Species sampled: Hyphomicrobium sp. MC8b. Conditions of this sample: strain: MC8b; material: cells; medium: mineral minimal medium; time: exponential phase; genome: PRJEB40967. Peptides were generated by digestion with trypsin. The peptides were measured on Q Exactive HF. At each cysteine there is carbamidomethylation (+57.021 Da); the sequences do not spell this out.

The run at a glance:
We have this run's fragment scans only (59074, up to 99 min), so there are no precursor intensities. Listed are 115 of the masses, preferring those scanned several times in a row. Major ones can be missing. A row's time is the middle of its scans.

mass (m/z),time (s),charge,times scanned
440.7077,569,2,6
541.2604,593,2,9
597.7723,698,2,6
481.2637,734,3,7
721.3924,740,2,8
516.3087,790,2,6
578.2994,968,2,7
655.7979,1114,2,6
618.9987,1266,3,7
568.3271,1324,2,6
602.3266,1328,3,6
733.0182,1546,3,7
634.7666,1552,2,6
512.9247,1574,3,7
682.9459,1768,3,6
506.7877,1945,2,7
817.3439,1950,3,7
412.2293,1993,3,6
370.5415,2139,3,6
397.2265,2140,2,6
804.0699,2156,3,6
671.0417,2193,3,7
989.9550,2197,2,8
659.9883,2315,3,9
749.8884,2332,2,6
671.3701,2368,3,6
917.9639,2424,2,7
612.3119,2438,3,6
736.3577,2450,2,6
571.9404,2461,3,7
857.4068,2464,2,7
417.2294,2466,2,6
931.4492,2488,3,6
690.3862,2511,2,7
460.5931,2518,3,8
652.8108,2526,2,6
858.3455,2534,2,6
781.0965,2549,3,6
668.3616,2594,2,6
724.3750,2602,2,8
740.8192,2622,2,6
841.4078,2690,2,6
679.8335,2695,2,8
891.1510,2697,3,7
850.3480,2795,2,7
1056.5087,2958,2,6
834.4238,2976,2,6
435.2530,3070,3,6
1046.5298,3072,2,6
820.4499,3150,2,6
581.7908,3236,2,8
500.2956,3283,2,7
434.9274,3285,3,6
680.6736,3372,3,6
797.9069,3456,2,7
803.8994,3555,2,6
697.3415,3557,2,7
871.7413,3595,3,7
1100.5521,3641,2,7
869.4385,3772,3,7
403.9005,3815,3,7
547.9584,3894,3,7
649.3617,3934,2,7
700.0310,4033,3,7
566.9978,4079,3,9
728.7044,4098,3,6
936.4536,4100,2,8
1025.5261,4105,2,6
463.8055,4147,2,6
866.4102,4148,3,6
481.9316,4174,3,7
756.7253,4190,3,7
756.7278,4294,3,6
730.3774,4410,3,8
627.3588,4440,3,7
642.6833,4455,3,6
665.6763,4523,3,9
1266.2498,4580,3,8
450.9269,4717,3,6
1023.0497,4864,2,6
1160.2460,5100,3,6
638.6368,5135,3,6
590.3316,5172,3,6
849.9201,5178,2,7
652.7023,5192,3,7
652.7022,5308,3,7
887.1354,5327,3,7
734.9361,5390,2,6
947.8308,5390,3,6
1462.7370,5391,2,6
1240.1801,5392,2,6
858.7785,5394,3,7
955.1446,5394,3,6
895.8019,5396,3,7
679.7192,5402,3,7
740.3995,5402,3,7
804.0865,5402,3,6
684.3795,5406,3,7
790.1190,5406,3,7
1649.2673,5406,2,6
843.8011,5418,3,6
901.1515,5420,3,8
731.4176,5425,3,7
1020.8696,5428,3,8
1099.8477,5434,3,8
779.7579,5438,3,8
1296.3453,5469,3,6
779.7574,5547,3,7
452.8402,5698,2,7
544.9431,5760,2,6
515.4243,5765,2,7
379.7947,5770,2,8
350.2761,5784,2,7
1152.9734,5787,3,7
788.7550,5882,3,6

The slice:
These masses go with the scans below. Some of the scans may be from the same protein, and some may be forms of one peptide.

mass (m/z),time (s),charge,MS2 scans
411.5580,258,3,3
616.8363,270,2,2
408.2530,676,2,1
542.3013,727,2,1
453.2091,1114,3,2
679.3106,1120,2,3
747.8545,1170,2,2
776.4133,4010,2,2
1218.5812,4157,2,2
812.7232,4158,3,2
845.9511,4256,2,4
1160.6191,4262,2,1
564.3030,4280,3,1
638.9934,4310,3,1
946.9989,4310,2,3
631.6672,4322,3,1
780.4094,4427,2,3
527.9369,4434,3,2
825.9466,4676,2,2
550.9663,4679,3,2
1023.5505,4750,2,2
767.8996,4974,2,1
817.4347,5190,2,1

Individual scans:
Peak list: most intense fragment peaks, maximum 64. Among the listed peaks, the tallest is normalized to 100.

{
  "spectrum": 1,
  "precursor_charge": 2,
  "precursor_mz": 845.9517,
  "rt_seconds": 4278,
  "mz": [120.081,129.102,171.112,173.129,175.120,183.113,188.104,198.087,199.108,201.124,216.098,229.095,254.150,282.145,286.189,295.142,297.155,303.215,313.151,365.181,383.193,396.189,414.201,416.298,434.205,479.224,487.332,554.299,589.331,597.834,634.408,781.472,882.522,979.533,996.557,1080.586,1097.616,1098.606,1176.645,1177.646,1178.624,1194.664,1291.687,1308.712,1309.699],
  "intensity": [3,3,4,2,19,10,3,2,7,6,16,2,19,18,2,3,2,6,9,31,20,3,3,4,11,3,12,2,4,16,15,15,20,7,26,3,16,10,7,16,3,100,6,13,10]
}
Plausible peptides:
  (-17.03)-QAVTNPTNTFFAIKR, secure, 99%
Explained peaks: 120.081 imm. F | 171.112 int. AV | 173.129 int. VT-CO | 175.120 y1 | 183.113 int. VT-H2O | 188.104 int. TN-CO | 198.087 int. TN-H2O | 199.108 int. PT | 201.124 int. VT | 216.098 int. TN | 254.150 a3 | 282.145 b3 | 286.189 y2-NH3 | 295.142 int. FF | 303.215 y2 | 313.151 int. TNP | 365.181 b4-H2O | 383.193 b4 | 414.201 int. TNPT | 416.298 y3 | 479.224 b5-H2O | 487.332 y4 | 589.331 y10-NH3++ | 597.834 y10++ | 634.408 y5 | 781.472 y6 | 882.522 y7 | 979.533 y8-NH3 | 996.557 y8 | 1080.586 y9-NH3 | 1097.616 y9 | 1176.645 y10-H2O | 1177.646 y10-NH3 | 1194.664 y10 | 1291.687 y11-NH3 | 1308.712 y11

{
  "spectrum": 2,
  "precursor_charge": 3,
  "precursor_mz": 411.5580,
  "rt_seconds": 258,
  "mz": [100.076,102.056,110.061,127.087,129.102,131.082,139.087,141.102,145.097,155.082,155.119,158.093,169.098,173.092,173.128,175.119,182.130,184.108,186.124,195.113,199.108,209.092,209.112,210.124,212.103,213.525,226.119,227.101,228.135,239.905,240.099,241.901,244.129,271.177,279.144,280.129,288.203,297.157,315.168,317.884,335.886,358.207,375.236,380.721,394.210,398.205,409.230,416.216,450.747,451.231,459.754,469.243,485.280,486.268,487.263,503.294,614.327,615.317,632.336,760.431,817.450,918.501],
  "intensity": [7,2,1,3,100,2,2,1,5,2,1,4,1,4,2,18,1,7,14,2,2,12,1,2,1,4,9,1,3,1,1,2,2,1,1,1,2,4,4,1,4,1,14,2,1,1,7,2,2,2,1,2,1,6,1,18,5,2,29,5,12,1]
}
Plausible peptides:
  DKATGKEQSIR, secure, 98%
Explained peaks: 102.056 imm. E | 145.097 int. AT-CO | 155.082 int. AT-H2O | 158.093 y1-NH3 | 173.092 int. AT | 175.119 y1 | 186.124 int. GK | 226.119 b2-H2O | 227.101 b2-NH3 | 244.129 b2 | 271.177 y2-NH3 | 288.203 y2 | 297.157 b3-H2O | 315.168 b3 | 358.207 y3-NH3 | 375.236 y3 | 380.721 y6++ | 398.205 b4-H2O | 409.230 y7++ | 416.216 b4 | 450.747 y8-H2O++ | 459.754 y8++ | 485.280 y4-H2O | 486.268 y4-NH3 | 503.294 y4 | 614.327 y5-H2O | 632.336 y5 | 760.431 y6 | 817.450 y7 | 918.501 y8

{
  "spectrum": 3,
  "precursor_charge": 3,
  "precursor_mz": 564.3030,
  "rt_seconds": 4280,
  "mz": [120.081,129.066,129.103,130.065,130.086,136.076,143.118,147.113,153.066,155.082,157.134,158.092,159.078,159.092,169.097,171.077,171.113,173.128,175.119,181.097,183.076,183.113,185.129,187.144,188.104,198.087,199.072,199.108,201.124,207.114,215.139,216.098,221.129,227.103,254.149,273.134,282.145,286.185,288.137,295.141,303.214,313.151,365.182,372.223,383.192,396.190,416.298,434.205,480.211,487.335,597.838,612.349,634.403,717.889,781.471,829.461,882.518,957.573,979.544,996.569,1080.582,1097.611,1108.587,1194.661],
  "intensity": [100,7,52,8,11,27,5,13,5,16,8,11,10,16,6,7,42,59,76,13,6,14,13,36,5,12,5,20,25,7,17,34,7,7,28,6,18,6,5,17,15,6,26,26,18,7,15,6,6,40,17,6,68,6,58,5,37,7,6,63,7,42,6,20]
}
The same neutral mass as scan 1, in a different charge state and at about the same time. The peaks in common include scan 1's y4, y5, y6, y7, y8, y9, y10 and y10++.
Plausible peptides:
  (-17.03)-QAVTNPTNTFFAIKR, secure, 99%
Explained peaks: 120.081 imm. F | 143.118 int. AV-CO | 155.082 a2 | 157.134 int. AI-CO | 158.092 y1-NH3 | 171.113 int. AV | 173.128 int. VT-CO | 175.119 y1 | 181.097 int. PT-H2O | 183.076 b2 | 183.113 int. VT-H2O | 185.129 int. AI | 188.104 int. TN-CO | 198.087 int. TN-H2O | 199.108 int. PT | 201.124 int. VT | 216.098 int. TN | 254.149 a3 | 282.145 b3 | 286.185 y2-NH3 | 295.141 int. FF | 303.214 y2 | 313.151 int. TNP | 365.182 b4-H2O | 383.192 b4 | 396.190 int. TFF | 416.298 y3 | 480.211 b5-NH3 | 487.335 y4 | 597.838 y10++ | 634.403 y5 | 781.471 y6 | 882.518 y7 | 979.544 y8-NH3 | 996.569 y8 | 1080.582 y9-NH3 | 1097.611 y9 | 1194.661 y10

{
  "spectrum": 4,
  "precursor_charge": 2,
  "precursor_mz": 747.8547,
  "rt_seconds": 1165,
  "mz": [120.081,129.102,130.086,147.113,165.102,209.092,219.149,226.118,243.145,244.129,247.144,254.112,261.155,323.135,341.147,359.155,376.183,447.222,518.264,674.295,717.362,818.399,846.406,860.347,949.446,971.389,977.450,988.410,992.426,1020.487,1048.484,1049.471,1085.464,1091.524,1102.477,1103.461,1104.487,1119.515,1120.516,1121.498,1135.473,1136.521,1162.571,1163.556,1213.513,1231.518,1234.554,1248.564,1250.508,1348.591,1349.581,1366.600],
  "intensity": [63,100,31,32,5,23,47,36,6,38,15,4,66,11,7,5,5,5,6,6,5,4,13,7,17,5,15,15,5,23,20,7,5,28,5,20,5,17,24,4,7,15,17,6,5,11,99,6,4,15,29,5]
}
Plausible peptides:
  VFQGEREMAADNK, secure, 99%
Explained peaks: 120.081 imm. F | 129.102 y1-H2O | 130.086 y1-NH3 | 147.113 y1 | 219.149 a2 | 243.145 y2-H2O | 244.129 y2-NH3 | 247.144 b2 | 261.155 y2 | 359.155 y3-NH3 | 376.183 y3 | 447.222 y4 | 518.264 y5 | 717.362 b6 | 846.406 b7 | 977.450 b8 | 1020.487 a9 | 1048.484 b9 | 1091.524 a10 | 1102.477 b10-NH3 | 1103.461 y10-NH3 | 1119.515 b10 | 1120.516 y10 | 1231.518 y11-NH3 | 1234.554 b11 | 1248.564 y11 | 1348.591 b12

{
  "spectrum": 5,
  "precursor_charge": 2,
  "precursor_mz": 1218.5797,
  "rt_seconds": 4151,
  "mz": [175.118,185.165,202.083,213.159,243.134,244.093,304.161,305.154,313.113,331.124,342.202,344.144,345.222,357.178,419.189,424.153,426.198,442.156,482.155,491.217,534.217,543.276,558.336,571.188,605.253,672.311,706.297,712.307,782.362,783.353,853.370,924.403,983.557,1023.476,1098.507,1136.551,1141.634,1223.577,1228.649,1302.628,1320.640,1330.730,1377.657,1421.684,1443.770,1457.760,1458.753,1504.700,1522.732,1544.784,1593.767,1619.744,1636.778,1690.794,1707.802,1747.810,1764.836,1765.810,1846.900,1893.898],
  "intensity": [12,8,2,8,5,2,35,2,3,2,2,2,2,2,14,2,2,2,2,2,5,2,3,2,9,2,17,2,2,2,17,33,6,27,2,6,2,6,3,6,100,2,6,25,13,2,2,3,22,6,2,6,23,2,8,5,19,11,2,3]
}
Plausible peptides:
  VLENSEGANTTPSIVAFTADDER, secure, 99%
Explained peaks: 175.118 y1 | 185.165 a2 | 202.083 int. NS | 213.159 b2 | 243.134 int. LE | 244.093 int. EN | 304.161 y2 | 313.113 int. ENS-H2O | 331.124 int. ENS | 342.202 b3 | 357.178 int. LEN | 419.189 y3 | 534.217 y4 | 543.276 b5 | 605.253 y5 | 672.311 b6 | 706.297 y6 | 712.307 b7-NH3 | 782.362 b8-H2O | 783.353 b8-NH3 | 853.370 y7 | 924.403 y8 | 1023.476 y9 | 1098.507 b11-H2O | 1136.551 y10 | 1223.577 y11 | 1302.628 y12-H2O | 1320.640 y12 | 1421.684 y13 | 1504.700 y14-H2O | 1522.732 y14 | 1619.744 y15-NH3 | 1636.778 y15 | 1690.794 y16-NH3 | 1707.802 y16 | 1747.810 y17-NH3 | 1764.836 y17 | 1893.898 y18

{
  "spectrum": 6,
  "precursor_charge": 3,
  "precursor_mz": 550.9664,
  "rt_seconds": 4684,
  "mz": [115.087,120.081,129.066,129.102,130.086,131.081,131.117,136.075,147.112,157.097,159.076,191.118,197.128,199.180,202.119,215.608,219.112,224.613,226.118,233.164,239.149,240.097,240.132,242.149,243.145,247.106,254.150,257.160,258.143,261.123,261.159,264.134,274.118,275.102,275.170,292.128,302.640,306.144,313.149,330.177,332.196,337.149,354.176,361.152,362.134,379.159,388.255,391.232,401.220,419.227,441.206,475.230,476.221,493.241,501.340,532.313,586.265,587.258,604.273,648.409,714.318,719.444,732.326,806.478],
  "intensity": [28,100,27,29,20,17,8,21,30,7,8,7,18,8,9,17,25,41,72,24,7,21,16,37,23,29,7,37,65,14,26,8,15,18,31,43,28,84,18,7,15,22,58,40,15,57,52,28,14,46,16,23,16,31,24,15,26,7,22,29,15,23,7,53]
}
Plausible peptides:
  QYSPQQISAFILQK, secure, 99%
Explained peaks: 120.081 imm. F | 129.102 y1-H2O | 130.086 y1-NH3 | 131.081 int. SA-CO | 136.075 imm. Y | 147.112 y1 | 159.076 int. SA | 191.118 int. AF-CO | 219.112 int. AF | 226.118 int. PQ | 233.164 int. FI-CO | 242.149 int. QI | 257.160 y2-H2O | 258.143 y2-NH3 | 261.159 int. FI | 264.134 a2 | 274.118 b2-H2O | 275.102 b2-NH3 | 275.170 y2 | 292.128 b2 | 306.144 int. SAF | 313.149 int. SPQ | 332.196 int. AFI | 354.176 int. PQQ | 361.152 b3-H2O | 362.134 b3-NH3 | 379.159 b3 | 388.255 y3 | 419.227 int. ISAF | 441.206 int. SPQQ | 476.221 b4 | 501.340 y4 | 586.265 b5-H2O | 604.273 b5 | 648.409 y5 | 714.318 b6-H2O | 719.444 y6 | 732.326 b6 | 806.478 y7

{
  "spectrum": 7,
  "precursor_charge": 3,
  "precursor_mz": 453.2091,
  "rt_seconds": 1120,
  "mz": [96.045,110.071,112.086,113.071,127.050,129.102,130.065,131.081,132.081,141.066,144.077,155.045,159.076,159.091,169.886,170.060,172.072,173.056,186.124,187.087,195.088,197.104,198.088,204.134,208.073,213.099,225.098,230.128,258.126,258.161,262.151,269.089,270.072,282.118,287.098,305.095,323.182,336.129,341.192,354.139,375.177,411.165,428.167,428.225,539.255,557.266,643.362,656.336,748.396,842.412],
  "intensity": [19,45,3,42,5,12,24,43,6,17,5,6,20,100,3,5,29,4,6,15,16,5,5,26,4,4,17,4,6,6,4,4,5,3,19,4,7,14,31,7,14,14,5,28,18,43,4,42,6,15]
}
Plausible peptides:
  GTNGDAWVESHGK, secure, 99%
Explained peaks: 110.071 imm. H | 129.102 y1-H2O | 131.081 a2 | 141.066 b2-H2O | 144.077 int. NG-CO | 159.076 b2 | 159.091 imm. W | 172.072 int. NG | 173.056 int. GD | 186.124 y2-H2O | 195.088 int. HG | 197.104 int. SH-CO | 204.134 y2 | 225.098 int. SH | 282.118 int. SHG | 287.098 int. NGD | 323.182 y3-H2O | 336.129 int. ESH-H2O | 341.192 y3 | 354.139 int. ESH | 428.225 y4 | 539.255 y5-H2O | 557.266 y5 | 656.336 y6 | 842.412 y7

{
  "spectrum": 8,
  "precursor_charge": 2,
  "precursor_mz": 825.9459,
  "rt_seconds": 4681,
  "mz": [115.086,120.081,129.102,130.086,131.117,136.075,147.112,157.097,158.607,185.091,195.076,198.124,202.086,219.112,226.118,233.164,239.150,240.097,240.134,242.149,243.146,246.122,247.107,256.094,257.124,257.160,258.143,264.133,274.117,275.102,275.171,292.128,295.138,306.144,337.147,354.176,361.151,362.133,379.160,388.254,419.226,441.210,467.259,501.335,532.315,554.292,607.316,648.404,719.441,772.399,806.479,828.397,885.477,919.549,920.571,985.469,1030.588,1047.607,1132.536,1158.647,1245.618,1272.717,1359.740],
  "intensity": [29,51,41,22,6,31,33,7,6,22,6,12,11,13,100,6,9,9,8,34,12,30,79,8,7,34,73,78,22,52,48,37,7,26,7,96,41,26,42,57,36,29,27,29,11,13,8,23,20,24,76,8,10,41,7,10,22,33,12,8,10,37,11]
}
Same neutral mass as scan 6, in a different charge state and at about the same time. Recurring here: that scan's b3, y1, y2, y3, y4, y5, y6 and y7.
Plausible peptides:
  QYSPQQISAFILQK, secure, 99%
Explained peaks: 120.081 imm. F | 129.102 y1-H2O | 130.086 y1-NH3 | 136.075 imm. Y | 147.112 y1 | 157.097 int. SP-CO | 185.091 int. SP | 198.124 int. PQ-CO | 219.112 int. AF | 226.118 int. PQ | 242.149 int. QI | 257.124 int. QQ | 257.160 y2-H2O | 258.143 y2-NH3 | 264.133 a2 | 274.117 b2-H2O | 275.102 b2-NH3 | 275.171 y2 | 292.128 b2 | 306.144 int. SAF | 354.176 int. PQQ | 361.151 b3-H2O | 362.133 b3-NH3 | 379.160 b3 | 388.254 y3 | 419.226 int. ISAF | 441.210 int. SPQQ | 467.259 int. PQQI | 501.335 y4 | 554.292 int. PQQIS | 648.404 y5 | 719.441 y6 | 806.479 y7 | 828.397 b7-NH3 | 919.549 y8 | 985.469 b9-H2O | 1030.588 y9-NH3 | 1047.607 y9 | 1132.536 b10-H2O | 1158.647 y10-NH3 | 1245.618 b11-H2O | 1272.717 y11 | 1359.740 y12

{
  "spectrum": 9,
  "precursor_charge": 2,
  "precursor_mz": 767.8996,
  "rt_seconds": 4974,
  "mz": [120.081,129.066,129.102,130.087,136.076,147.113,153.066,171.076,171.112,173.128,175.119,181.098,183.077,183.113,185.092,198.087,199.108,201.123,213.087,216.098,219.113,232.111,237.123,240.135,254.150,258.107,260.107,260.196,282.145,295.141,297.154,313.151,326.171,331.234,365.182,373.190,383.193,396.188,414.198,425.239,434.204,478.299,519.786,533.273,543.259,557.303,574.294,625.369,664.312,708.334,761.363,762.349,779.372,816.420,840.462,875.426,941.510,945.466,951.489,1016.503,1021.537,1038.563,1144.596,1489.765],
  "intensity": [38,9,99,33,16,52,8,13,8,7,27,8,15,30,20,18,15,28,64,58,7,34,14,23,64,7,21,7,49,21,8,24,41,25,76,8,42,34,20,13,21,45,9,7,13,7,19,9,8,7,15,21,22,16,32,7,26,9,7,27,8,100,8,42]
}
Compared with scan 3, this peptide measures about 156.10 Da lighter. Shared peaks include that scan's b2, b3 and b4. Shifted by that mass: scan 3's y2 to 147.113 (y1 here), y3 to 260.196 (y2 here), y4 to 331.234 (y3 here), y5 to 478.299 (y4 here), y6 to 625.369 (y5 here).
Plausible peptides:
  (-17.03)-QAVTNPTNTFFAIK, secure, 99%
Explained peaks: 120.081 imm. F | 129.102 y1-H2O | 130.087 y1-NH3 | 147.113 y1 | 183.077 b2 | 254.150 a3 | 260.196 y2 | 282.145 b3 | 295.141 int. TNP-H2O | 313.151 int. TNP | 331.234 y3 | 365.182 b4-H2O | 383.193 b4 | 414.198 int. TNPT | 478.299 y4 | 519.786 y9++ | 625.369 y5 | 708.334 int. PTNTFF | 840.462 y7 | 941.510 y8 | 1021.537 y9-NH3 | 1038.563 y9

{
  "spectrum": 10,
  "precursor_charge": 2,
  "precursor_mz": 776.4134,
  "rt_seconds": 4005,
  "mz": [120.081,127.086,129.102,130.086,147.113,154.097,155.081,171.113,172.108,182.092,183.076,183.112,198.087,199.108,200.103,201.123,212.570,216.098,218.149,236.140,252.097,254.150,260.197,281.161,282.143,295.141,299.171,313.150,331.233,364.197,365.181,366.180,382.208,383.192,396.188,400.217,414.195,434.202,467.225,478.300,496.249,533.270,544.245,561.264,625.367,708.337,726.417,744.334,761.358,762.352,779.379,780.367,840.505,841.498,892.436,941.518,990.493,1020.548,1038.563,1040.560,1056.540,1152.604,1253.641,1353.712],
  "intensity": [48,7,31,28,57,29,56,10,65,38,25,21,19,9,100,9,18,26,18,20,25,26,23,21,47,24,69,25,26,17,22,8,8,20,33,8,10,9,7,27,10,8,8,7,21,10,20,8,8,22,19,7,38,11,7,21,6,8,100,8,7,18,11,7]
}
Relative to scan 9, the neutral mass is about 17.03 Da heavier. Shared peaks include that scan's y1, y2, y3, y4, y5, y8 and y9. Moved by the same mass: that scan's b2 to 200.103, b3 to 299.171, b4 to 400.217.
Plausible peptides:
  QAVTNPTNTFFAIK, secure, 99%
Explained peaks: 120.081 imm. F | 129.102 y1-H2O | 130.086 y1-NH3 | 147.113 y1 | 171.113 int. AV | 172.108 a2 | 182.092 b2-H2O | 183.076 b2-NH3 | 183.112 int. VT-H2O | 198.087 int. TN-H2O | 199.108 int. PT | 200.103 b2 | 201.123 int. VT | 216.098 int. TN | 260.197 y2 | 281.161 b3-H2O | 282.143 b3-NH3 | 295.141 int. TNP-H2O | 299.171 b3 | 313.150 int. TNP | 331.233 y3 | 366.180 int. FFA | 382.208 b4-H2O | 383.192 b4-NH3 | 400.217 b4 | 414.195 int. TNPT | 467.225 int. TFFA | 478.300 y4 | 496.249 b5-H2O | 561.264 int. PTNTF | 625.367 y5 | 708.337 int. PTNTFF | 726.417 y6 | 941.518 y8 | 1020.548 y9-H2O | 1038.563 y9 | 1152.604 y10 | 1253.641 y11

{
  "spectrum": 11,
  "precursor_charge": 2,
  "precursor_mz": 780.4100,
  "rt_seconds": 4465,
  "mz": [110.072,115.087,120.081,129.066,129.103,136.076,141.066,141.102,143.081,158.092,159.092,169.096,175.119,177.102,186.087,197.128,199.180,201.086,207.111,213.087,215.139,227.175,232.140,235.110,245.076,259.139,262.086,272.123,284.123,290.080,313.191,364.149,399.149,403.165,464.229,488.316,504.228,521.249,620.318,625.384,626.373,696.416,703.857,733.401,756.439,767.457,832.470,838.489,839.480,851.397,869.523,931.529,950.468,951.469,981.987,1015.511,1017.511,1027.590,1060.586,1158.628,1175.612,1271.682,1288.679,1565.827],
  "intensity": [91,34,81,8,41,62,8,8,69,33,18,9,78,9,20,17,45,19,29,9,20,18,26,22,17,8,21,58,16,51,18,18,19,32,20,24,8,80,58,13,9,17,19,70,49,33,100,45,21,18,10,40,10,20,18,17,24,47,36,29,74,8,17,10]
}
Plausible peptides:
  AAEIDEVVLVGGMTR, secure, 99%
Explained peaks: 115.087 a2 | 143.081 b2 | 158.092 y1-NH3 | 175.119 y1 | 201.086 int. AE | 245.076 int. DE | 259.139 y2-NH3 | 272.123 b3 | 464.229 y4 | 504.228 y5-NH3 | 521.249 y5 | 620.318 y6 | 733.401 y7 | 832.470 y8 | 931.529 y9 | 1060.586 y10 | 1175.612 y11 | 1288.679 y12

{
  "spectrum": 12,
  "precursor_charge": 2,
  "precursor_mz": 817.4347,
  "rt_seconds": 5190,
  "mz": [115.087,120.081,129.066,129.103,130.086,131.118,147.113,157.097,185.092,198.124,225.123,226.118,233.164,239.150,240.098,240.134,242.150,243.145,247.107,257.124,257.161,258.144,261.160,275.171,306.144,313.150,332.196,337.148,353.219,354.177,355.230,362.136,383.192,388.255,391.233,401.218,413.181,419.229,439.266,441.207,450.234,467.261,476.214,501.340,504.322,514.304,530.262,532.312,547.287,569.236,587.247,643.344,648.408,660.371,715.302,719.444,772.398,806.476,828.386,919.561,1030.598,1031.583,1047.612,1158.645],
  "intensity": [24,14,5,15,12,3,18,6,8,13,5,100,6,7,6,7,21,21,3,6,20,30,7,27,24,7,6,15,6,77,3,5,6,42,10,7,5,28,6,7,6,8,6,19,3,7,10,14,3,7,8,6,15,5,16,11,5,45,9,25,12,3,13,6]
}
Against scan 8, this peptide measures about 17.02 Da lighter. Recurring here: scan 8's y2, y3, y4, y5, y6, y7, y8 and y9. Shifted by that mass: scan 8's b3 to 362.136.
Plausible peptides:
  (-17.03)-QYSPQQISAFILQK, secure, 99%
Explained peaks: 120.081 imm. F | 129.103 y1-H2O | 130.086 y1-NH3 | 147.113 y1 | 247.107 a2 | 257.161 y2-H2O | 258.144 y2-NH3 | 275.171 y2 | 306.144 int. SAF | 313.150 int. SPQ | 332.196 int. AFI | 354.177 int. PQQ | 362.136 b3 | 388.255 y3 | 419.229 int. ISAF | 441.207 int. SPQQ | 467.261 int. PQQI | 476.214 int. YSPQ | 501.340 y4 | 569.236 b5-H2O | 587.247 b5 | 648.408 y5 | 715.302 b6 | 719.444 y6 | 806.476 y7 | 828.386 b7 | 919.561 y8 | 1030.598 y9-NH3 | 1047.612 y9 | 1158.645 y10-NH3

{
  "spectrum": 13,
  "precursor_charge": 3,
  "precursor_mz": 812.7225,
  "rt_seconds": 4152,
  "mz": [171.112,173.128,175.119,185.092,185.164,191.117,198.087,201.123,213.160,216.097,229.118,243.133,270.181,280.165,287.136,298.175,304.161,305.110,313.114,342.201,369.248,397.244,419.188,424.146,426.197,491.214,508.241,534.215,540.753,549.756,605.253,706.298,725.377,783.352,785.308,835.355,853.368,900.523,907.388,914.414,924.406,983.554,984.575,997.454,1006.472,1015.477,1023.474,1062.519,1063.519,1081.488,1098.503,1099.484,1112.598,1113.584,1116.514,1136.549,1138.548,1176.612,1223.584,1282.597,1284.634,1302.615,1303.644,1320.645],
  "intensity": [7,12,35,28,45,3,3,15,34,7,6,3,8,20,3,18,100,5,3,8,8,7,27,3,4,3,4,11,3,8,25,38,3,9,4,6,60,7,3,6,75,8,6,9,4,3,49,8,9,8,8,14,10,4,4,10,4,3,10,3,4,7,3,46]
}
The same neutral mass as scan 5, in a different charge state and at about the same time. Shared peaks include that scan's y5, y6, y7, y8, y9, y10, y11 and y12.
Plausible peptides:
  VLENSEGANTTPSIVAFTADDER, secure, 99%
Explained peaks: 171.112 int. VA | 173.128 int. SI-CO | 175.119 y1 | 185.092 int. PS | 185.164 a2 | 198.087 int. NT-H2O | 201.123 int. SI | 213.160 b2 | 216.097 int. NT | 243.133 int. LE | 280.165 int. PSI-H2O | 287.136 y2-NH3 | 298.175 int. PSI | 304.161 y2 | 342.201 b3 | 397.244 int. PSIV | 419.188 y3 | 534.215 y4 | 605.253 y5 | 706.298 y6 | 783.352 b8-NH3 | 835.355 y7-H2O | 853.368 y7 | 914.414 b9 | 924.406 y8 | 997.454 b10-H2O | 1015.477 b10 | 1023.474 y9 | 1098.503 b11-H2O | 1099.484 b11-NH3 | 1116.514 b11 | 1136.549 y10 | 1223.584 y11 | 1282.597 b13-H2O | 1320.645 y12

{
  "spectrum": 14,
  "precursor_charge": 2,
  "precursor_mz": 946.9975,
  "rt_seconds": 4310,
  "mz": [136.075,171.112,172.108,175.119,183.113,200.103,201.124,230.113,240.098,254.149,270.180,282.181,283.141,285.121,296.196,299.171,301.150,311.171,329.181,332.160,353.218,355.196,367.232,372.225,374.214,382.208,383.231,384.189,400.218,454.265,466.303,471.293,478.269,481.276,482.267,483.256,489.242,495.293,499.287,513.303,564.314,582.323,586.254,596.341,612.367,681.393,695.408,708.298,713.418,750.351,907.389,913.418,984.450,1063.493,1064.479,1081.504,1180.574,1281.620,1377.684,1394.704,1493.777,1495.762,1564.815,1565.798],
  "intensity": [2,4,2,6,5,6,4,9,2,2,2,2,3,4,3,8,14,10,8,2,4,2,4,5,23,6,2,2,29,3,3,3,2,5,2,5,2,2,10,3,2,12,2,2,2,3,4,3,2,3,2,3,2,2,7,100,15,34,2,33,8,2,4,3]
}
Plausible peptides:
  VTQAVITVPAYFNDAQR, secure, 99%
Explained peaks: 136.075 imm. Y | 171.112 int. AV | 172.108 int. QA-CO | 175.119 y1 | 183.113 b2-H2O | 200.103 int. QA | 201.124 b2 | 230.113 int. TQ | 283.141 int. TQA-H2O | 299.171 int. QAV | 301.150 int. TQA | 311.171 b3-H2O | 329.181 b3 | 332.160 int. PAY | 372.225 a4 | 374.214 y3 | 382.208 b4-H2O | 400.218 b4 | 471.293 a5 | 481.276 b5-H2O | 489.242 y4 | 499.287 b5 | 586.254 y5-NH3 | 612.367 b6 | 695.408 b7-H2O | 708.298 int. PAYFND | 713.418 b7 | 750.351 y6 | 913.418 y7 | 984.450 y8 | 1063.493 y9-H2O | 1064.479 y9-NH3 | 1081.504 y9 | 1180.574 y10 | 1281.620 y11 | 1377.684 y12-NH3 | 1394.704 y12 | 1493.777 y13 | 1564.815 y14

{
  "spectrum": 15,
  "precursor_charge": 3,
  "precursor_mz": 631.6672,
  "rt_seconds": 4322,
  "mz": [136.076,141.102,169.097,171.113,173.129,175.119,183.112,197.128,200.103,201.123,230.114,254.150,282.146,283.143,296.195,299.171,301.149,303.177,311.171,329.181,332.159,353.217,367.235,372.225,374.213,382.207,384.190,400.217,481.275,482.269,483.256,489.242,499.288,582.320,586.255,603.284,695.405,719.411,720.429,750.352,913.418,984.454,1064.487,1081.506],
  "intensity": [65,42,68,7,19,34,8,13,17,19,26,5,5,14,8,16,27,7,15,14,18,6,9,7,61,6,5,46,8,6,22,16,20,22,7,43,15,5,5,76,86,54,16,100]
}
Same neutral mass as scan 14, at another charge and at about the same time. The peaks in common include that scan's b5, y1, y3, y4, y6, y7, y8 and y9.
Plausible peptides:
  VTQAVITVPAYFNDAQR, secure, 99%
Explained peaks: 136.076 imm. Y | 141.102 int. PA-CO | 169.097 int. PA | 171.113 int. AV | 173.129 a2 | 175.119 y1 | 183.112 b2-H2O | 197.128 int. VP | 200.103 int. QA | 201.123 b2 | 230.114 int. TQ | 299.171 int. QAV | 301.149 int. TQA | 303.177 y2 | 311.171 b3-H2O | 329.181 b3 | 332.159 int. PAY | 372.225 a4 | 374.213 y3 | 382.207 b4-H2O | 400.217 b4 | 481.275 b5-H2O | 489.242 y4 | 499.288 b5 | 586.255 y5-NH3 | 603.284 y5 | 695.405 b7-H2O | 750.352 y6 | 913.418 y7 | 984.454 y8 | 1064.487 y9-NH3 | 1081.506 y9

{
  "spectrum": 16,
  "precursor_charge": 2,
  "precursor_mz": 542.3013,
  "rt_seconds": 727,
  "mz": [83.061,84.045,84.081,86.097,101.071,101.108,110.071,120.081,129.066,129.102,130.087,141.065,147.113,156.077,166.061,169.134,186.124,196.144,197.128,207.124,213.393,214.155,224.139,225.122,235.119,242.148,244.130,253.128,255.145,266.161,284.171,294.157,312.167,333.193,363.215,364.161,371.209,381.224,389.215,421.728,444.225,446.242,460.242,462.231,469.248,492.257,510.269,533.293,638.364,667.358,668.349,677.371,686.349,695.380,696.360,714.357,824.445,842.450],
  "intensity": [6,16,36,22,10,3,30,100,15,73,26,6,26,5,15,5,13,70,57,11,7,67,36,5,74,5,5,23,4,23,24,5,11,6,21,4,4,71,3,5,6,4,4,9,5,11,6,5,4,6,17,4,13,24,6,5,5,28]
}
Plausible peptides:
  QLFGKEPHK, secure, 99%
Explained peaks: 84.045 imm. E-H2O | 84.081 imm. K-NH3 | 86.097 imm. L/I | 101.071 a1 | 101.108 imm. K | 110.071 imm. H | 120.081 imm. F | 129.102 y1-H2O | 130.087 y1-NH3 | 147.113 y1 | 186.124 int. GK | 207.124 int. PH-CO | 214.155 a2 | 224.139 b2-H2O | 225.122 b2-NH3 | 235.119 int. PH | 242.148 b2 | 266.161 y2-H2O | 284.171 y2 | 333.193 int. FGK | 363.215 y3-H2O | 364.161 int. EPH | 371.209 b3-H2O | 381.224 y3 | 389.215 b3 | 421.728 y7++ | 446.242 b4 | 460.242 b8-H2O++ | 462.231 int. FGKE | 469.248 b8++ | 492.257 y4-H2O | 510.269 y4 | 533.293 precursor-H2O++ | 638.364 y5 | 677.371 y6-H2O | 686.349 b6-NH3 | 695.380 y6 | 824.445 y7-H2O | 842.450 y7

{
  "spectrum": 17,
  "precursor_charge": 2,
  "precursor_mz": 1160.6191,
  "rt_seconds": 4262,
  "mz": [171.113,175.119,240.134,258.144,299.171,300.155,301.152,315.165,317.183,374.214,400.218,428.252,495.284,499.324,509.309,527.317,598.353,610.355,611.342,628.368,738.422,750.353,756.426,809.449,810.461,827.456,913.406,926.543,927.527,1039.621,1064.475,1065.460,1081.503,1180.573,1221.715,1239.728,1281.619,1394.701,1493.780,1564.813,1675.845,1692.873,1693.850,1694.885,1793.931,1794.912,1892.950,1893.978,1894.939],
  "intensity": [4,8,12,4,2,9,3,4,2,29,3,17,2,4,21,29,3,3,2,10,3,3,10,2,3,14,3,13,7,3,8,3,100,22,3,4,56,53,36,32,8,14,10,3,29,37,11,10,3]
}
Against scan 14, the neutral mass is about 427.24 Da heavier. The peaks in common include that scan's y6, y7, y9, y10, y11, y12, y13 and y14. Shifted by that mass: scan 14's b2 to 628.368 (b6 here), b3 to 756.426 (b7 here), b4 to 827.456 (b8 here), b5 to 926.543 (b9 here), b6 to 1039.621 (b10 here).
Plausible peptides:
  LGEKVTQAVITVPAYFNDAQR, secure, 99%
Explained peaks: 171.113 b2 | 175.119 y1 | 240.134 int. EK-H2O | 258.144 int. EK | 299.171 int. QAV | 300.155 b3 | 301.152 int. TQA | 315.165 int. GEK | 374.214 y3 | 400.218 int. VTQA | 428.252 b4 | 499.324 a5 | 509.309 b5-H2O | 527.317 b5 | 610.355 b6-H2O | 611.342 b6-NH3 | 628.368 b6 | 738.422 b7-H2O | 750.353 y6 | 756.426 b7 | 809.449 b8-H2O | 827.456 b8 | 913.406 y7 | 926.543 b9 | 1039.621 b10 | 1064.475 y9-NH3 | 1081.503 y9 | 1180.573 y10 | 1221.715 b12-H2O | 1239.728 b12 | 1281.619 y11 | 1394.701 y12 | 1493.780 y13 | 1564.813 y14 | 1675.845 y15-NH3 | 1692.873 y15 | 1793.931 y16

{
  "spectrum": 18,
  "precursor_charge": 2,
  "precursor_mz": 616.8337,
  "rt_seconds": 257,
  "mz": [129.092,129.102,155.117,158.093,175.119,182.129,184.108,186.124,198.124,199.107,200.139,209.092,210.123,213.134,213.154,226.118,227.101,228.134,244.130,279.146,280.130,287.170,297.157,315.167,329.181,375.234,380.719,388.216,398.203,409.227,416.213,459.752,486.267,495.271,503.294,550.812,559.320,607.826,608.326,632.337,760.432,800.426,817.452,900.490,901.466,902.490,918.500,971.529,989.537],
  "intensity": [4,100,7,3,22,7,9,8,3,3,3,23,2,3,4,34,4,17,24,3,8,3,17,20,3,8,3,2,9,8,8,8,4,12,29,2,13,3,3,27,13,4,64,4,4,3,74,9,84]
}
Same neutral mass as scan 2, at another charge and at about the same time. Recurring here: scan 2's y4, y5, y6, y6++, y7, y7++, y8 and y8++.
Plausible peptides:
  DKATGKEQSIR, secure, 99%
Explained peaks: 158.093 y1-NH3 | 175.119 y1 | 186.124 int. GK | 200.139 int. KA | 226.118 b2-H2O | 227.101 b2-NH3 | 244.130 b2 | 287.170 a3 | 297.157 b3-H2O | 315.167 b3 | 329.181 int. QSI | 375.234 y3 | 380.719 y6++ | 388.216 a4 | 398.203 b4-H2O | 409.227 y7++ | 416.213 b4 | 459.752 y8++ | 486.267 y4-NH3 | 495.271 y9++ | 503.294 y4 | 550.812 y10-NH3++ | 559.320 y10++ | 607.826 precursor-H2O++ | 608.326 precursor-NH3++ | 632.337 y5 | 760.432 y6 | 800.426 y7-NH3 | 817.452 y7 | 900.490 y8-H2O | 901.466 y8-NH3 | 918.500 y8 | 971.529 y9-H2O | 989.537 y9

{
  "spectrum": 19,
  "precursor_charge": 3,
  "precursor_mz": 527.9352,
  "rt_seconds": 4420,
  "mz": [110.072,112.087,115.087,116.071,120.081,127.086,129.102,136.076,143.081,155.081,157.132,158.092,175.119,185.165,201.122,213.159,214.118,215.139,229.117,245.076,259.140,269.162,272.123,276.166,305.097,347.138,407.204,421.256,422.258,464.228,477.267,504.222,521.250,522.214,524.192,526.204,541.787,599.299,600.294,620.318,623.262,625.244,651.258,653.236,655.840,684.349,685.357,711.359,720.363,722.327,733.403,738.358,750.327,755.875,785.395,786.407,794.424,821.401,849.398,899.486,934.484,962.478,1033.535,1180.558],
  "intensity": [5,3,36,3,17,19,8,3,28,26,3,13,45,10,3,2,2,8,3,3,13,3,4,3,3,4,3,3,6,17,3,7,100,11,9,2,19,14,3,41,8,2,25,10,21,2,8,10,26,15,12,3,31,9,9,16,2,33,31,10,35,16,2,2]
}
Relative to scan 11, the neutral mass is about 21.98 Da heavier. Shared peaks include that scan's b2, b3, y1, y4, y5, y6 and y7.
Plausible peptides:
  AAEIDEVVLVGGMTR with a sodium ion in place of a proton (+21.982 Da); the site is not settled, probable, 90%
Explained peaks: 112.087 imm. R-NH3 | 115.087 a2 | 143.081 b2 | 158.092 y1-NH3 | 175.119 y1 | 185.165 int. VL-CO | 201.122 int. ID-CO | 213.159 int. VL | 214.118 int. VGG | 229.117 int. ID | 259.140 y2-NH3 | 272.123 b3 | 276.166 y2 | 347.138 int. GGMT | 407.204 y3 | 464.228 y4 | 504.222 y5-NH3 | 521.250 y5 | 541.787 y10++ | 599.299 y11++ | 620.318 y6 | 623.262 a6 | 651.258 b6 | 655.840 y12++ | 711.359 y13-H2O++ | 720.363 y13++ | 722.327 a7 | 733.403 y7 | 750.327 b7 | 755.875 y14++ | 821.401 a8 | 849.398 b8 | 934.484 a9 | 962.478 b9 | 1180.558 y11-NH3

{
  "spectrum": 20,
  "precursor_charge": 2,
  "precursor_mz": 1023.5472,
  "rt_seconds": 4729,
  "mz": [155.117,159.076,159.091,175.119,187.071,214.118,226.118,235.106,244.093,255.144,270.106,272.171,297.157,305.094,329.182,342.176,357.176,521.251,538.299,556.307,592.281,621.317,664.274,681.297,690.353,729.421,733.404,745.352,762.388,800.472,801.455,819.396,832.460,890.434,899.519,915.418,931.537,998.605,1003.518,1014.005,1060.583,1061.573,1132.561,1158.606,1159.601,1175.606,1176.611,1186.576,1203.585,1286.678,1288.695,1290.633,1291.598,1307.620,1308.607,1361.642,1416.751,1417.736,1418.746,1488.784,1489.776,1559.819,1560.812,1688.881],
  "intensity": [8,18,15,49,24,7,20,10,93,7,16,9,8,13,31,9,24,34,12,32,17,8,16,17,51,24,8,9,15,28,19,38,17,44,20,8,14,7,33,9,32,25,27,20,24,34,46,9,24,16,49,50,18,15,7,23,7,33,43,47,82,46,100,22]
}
Plausible peptides:
  DAGLKAAEIDEVVLVGGMTR picked at isotope +2, secure, 99%
Explained peaks: 159.076 a2 | 175.119 y1 | 187.071 b2 | 214.118 int. VGG | 244.093 b3 | 329.182 a4 | 357.176 b4 | 521.251 y5 | 538.299 b6-H2O | 556.307 b6 | 733.404 y7 | 832.460 y8 | 931.537 y9 | 1060.583 y10 | 1175.606 y11 | 1176.611 y11 isotope | 1288.695 y12 | 1417.736 y13 | 1418.746 y13 isotope | 1488.784 y14 | 1489.776 y14 isotope | 1559.819 y15 | 1560.812 y15 isotope

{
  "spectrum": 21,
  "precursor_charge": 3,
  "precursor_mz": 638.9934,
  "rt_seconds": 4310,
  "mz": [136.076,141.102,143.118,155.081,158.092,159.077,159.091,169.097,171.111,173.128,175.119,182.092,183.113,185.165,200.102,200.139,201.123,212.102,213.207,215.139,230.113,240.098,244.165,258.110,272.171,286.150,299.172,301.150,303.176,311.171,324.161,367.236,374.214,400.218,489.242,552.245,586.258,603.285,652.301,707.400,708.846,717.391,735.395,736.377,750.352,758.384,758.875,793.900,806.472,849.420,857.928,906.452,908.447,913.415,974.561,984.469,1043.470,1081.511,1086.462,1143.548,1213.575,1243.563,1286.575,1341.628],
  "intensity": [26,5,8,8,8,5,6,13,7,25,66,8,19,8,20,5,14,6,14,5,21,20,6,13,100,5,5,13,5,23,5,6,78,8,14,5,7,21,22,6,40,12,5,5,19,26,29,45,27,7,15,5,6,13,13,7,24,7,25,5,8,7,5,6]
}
Plausible peptides: no peptide assigned

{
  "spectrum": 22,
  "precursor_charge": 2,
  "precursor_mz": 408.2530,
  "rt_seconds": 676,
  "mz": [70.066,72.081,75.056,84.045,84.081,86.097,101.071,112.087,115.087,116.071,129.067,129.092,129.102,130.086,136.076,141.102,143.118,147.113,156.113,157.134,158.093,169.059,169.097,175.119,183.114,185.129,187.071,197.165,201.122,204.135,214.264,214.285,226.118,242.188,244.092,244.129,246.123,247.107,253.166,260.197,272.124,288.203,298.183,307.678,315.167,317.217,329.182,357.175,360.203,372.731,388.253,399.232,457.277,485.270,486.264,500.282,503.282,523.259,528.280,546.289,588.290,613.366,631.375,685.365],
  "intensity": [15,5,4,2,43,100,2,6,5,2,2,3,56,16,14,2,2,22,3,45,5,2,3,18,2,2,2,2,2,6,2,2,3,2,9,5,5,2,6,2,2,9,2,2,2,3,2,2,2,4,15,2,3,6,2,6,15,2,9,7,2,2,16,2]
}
Plausible peptides:
  ALKDAGLK, secure, 98%
Explained peaks: 84.081 imm. K-NH3 | 86.097 imm. L/I | 101.071 int. AG-CO | 129.067 int. AG | 129.102 y1-H2O | 130.086 y1-NH3 | 147.113 y1 | 157.134 a2 | 185.129 b2 | 187.071 int. DA | 242.188 y2-H2O | 244.092 int. DAG | 244.129 int. KD | 260.197 y2 | 307.678 y6-NH3++ | 315.167 int. KDA | 317.217 y3 | 357.175 int. DAGL | 372.731 y7++ | 388.253 y4 | 485.270 y5-H2O | 503.282 y5 | 613.366 y6-H2O | 631.375 y6

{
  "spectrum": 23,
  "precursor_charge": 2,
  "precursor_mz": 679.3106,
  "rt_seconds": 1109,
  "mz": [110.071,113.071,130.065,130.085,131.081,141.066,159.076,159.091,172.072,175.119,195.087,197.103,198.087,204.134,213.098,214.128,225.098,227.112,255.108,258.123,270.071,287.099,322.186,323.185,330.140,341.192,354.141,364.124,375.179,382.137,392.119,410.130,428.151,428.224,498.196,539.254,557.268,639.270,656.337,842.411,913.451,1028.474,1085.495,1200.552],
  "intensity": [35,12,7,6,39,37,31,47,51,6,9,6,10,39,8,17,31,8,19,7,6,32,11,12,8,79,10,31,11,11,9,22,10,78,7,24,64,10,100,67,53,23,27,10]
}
The same neutral mass as scan 7, in a different charge state and at about the same time. Shared peaks include that scan's b2, y2, y3, y4, y5, y6 and y7.
Plausible peptides:
  GTNGDAWVESHGK, secure, 99%
Explained peaks: 110.071 imm. H | 130.085 y1-NH3 | 131.081 a2 | 141.066 b2-H2O | 159.076 b2 | 159.091 imm. W | 172.072 int. NG | 195.087 int. HG | 197.103 int. SH-CO | 204.134 y2 | 225.098 int. SH | 255.108 b3-H2O | 258.123 int. AW | 287.099 int. NGD | 330.140 b4 | 341.192 y3 | 354.141 int. ESH | 428.224 y4 | 498.196 b6-H2O | 539.254 y5-H2O | 557.268 y5 | 656.337 y6 | 842.411 y7 | 913.451 y8 | 1028.474 y9 | 1085.495 y10

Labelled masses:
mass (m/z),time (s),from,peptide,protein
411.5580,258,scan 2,DKATGKEQSIR,dnaK
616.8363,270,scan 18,DKATGKEQSIR,dnaK
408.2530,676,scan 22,ALKDAGLK,dnaK
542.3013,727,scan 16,QLFGKEPHK,dnaK
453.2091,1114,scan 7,GTNGDAWVESHGK,a variant or close relative of dnaK
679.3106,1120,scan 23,GTNGDAWVESHGK,a variant or close relative of dnaK
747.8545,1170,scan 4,VFQGEREMAADNK,dnaK
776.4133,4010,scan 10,QAVTNPTNTFFAIK,dnaK
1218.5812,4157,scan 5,VLENSEGANTTPSIVAFTADDER,dnaK
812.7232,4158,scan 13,VLENSEGANTTPSIVAFTADDER,dnaK
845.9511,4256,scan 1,(-17.03)-QAVTNPTNTFFAIKR,dnaK
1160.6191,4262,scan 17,LGEKVTQAVITVPAYFNDAQR,dnaK
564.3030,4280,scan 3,(-17.03)-QAVTNPTNTFFAIKR,dnaK
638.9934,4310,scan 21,unknown,-
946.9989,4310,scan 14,VTQAVITVPAYFNDAQR,dnaK
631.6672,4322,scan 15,VTQAVITVPAYFNDAQR,dnaK
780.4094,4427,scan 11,AAEIDEVVLVGGMTR,dnaK
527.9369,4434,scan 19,"AAEIDEVVLVGGMTR plus a sodium ion in place of a proton (+21.982 Da), site not determined",dnaK
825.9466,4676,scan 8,QYSPQQISAFILQK,dnaK
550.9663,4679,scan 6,QYSPQQISAFILQK,dnaK
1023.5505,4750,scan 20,DAGLKAAEIDEVVLVGGMTR picked at isotope +2,dnaK
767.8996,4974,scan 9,(-17.03)-QAVTNPTNTFFAIK,dnaK
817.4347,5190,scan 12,(-17.03)-QYSPQQISAFILQK,dnaK

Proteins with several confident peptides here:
- Scans 1, 2, 3, 4, 5, 6, 7, 8, 9, 10, 11, 12, 13, 14, 15, 16, 17, 18, 19, 20, 22 and 23: 13 peptides of Chaperone protein DnaK (dnaK, A0A1I7NT71, Hyphomicrobium facile) or of its close relatives.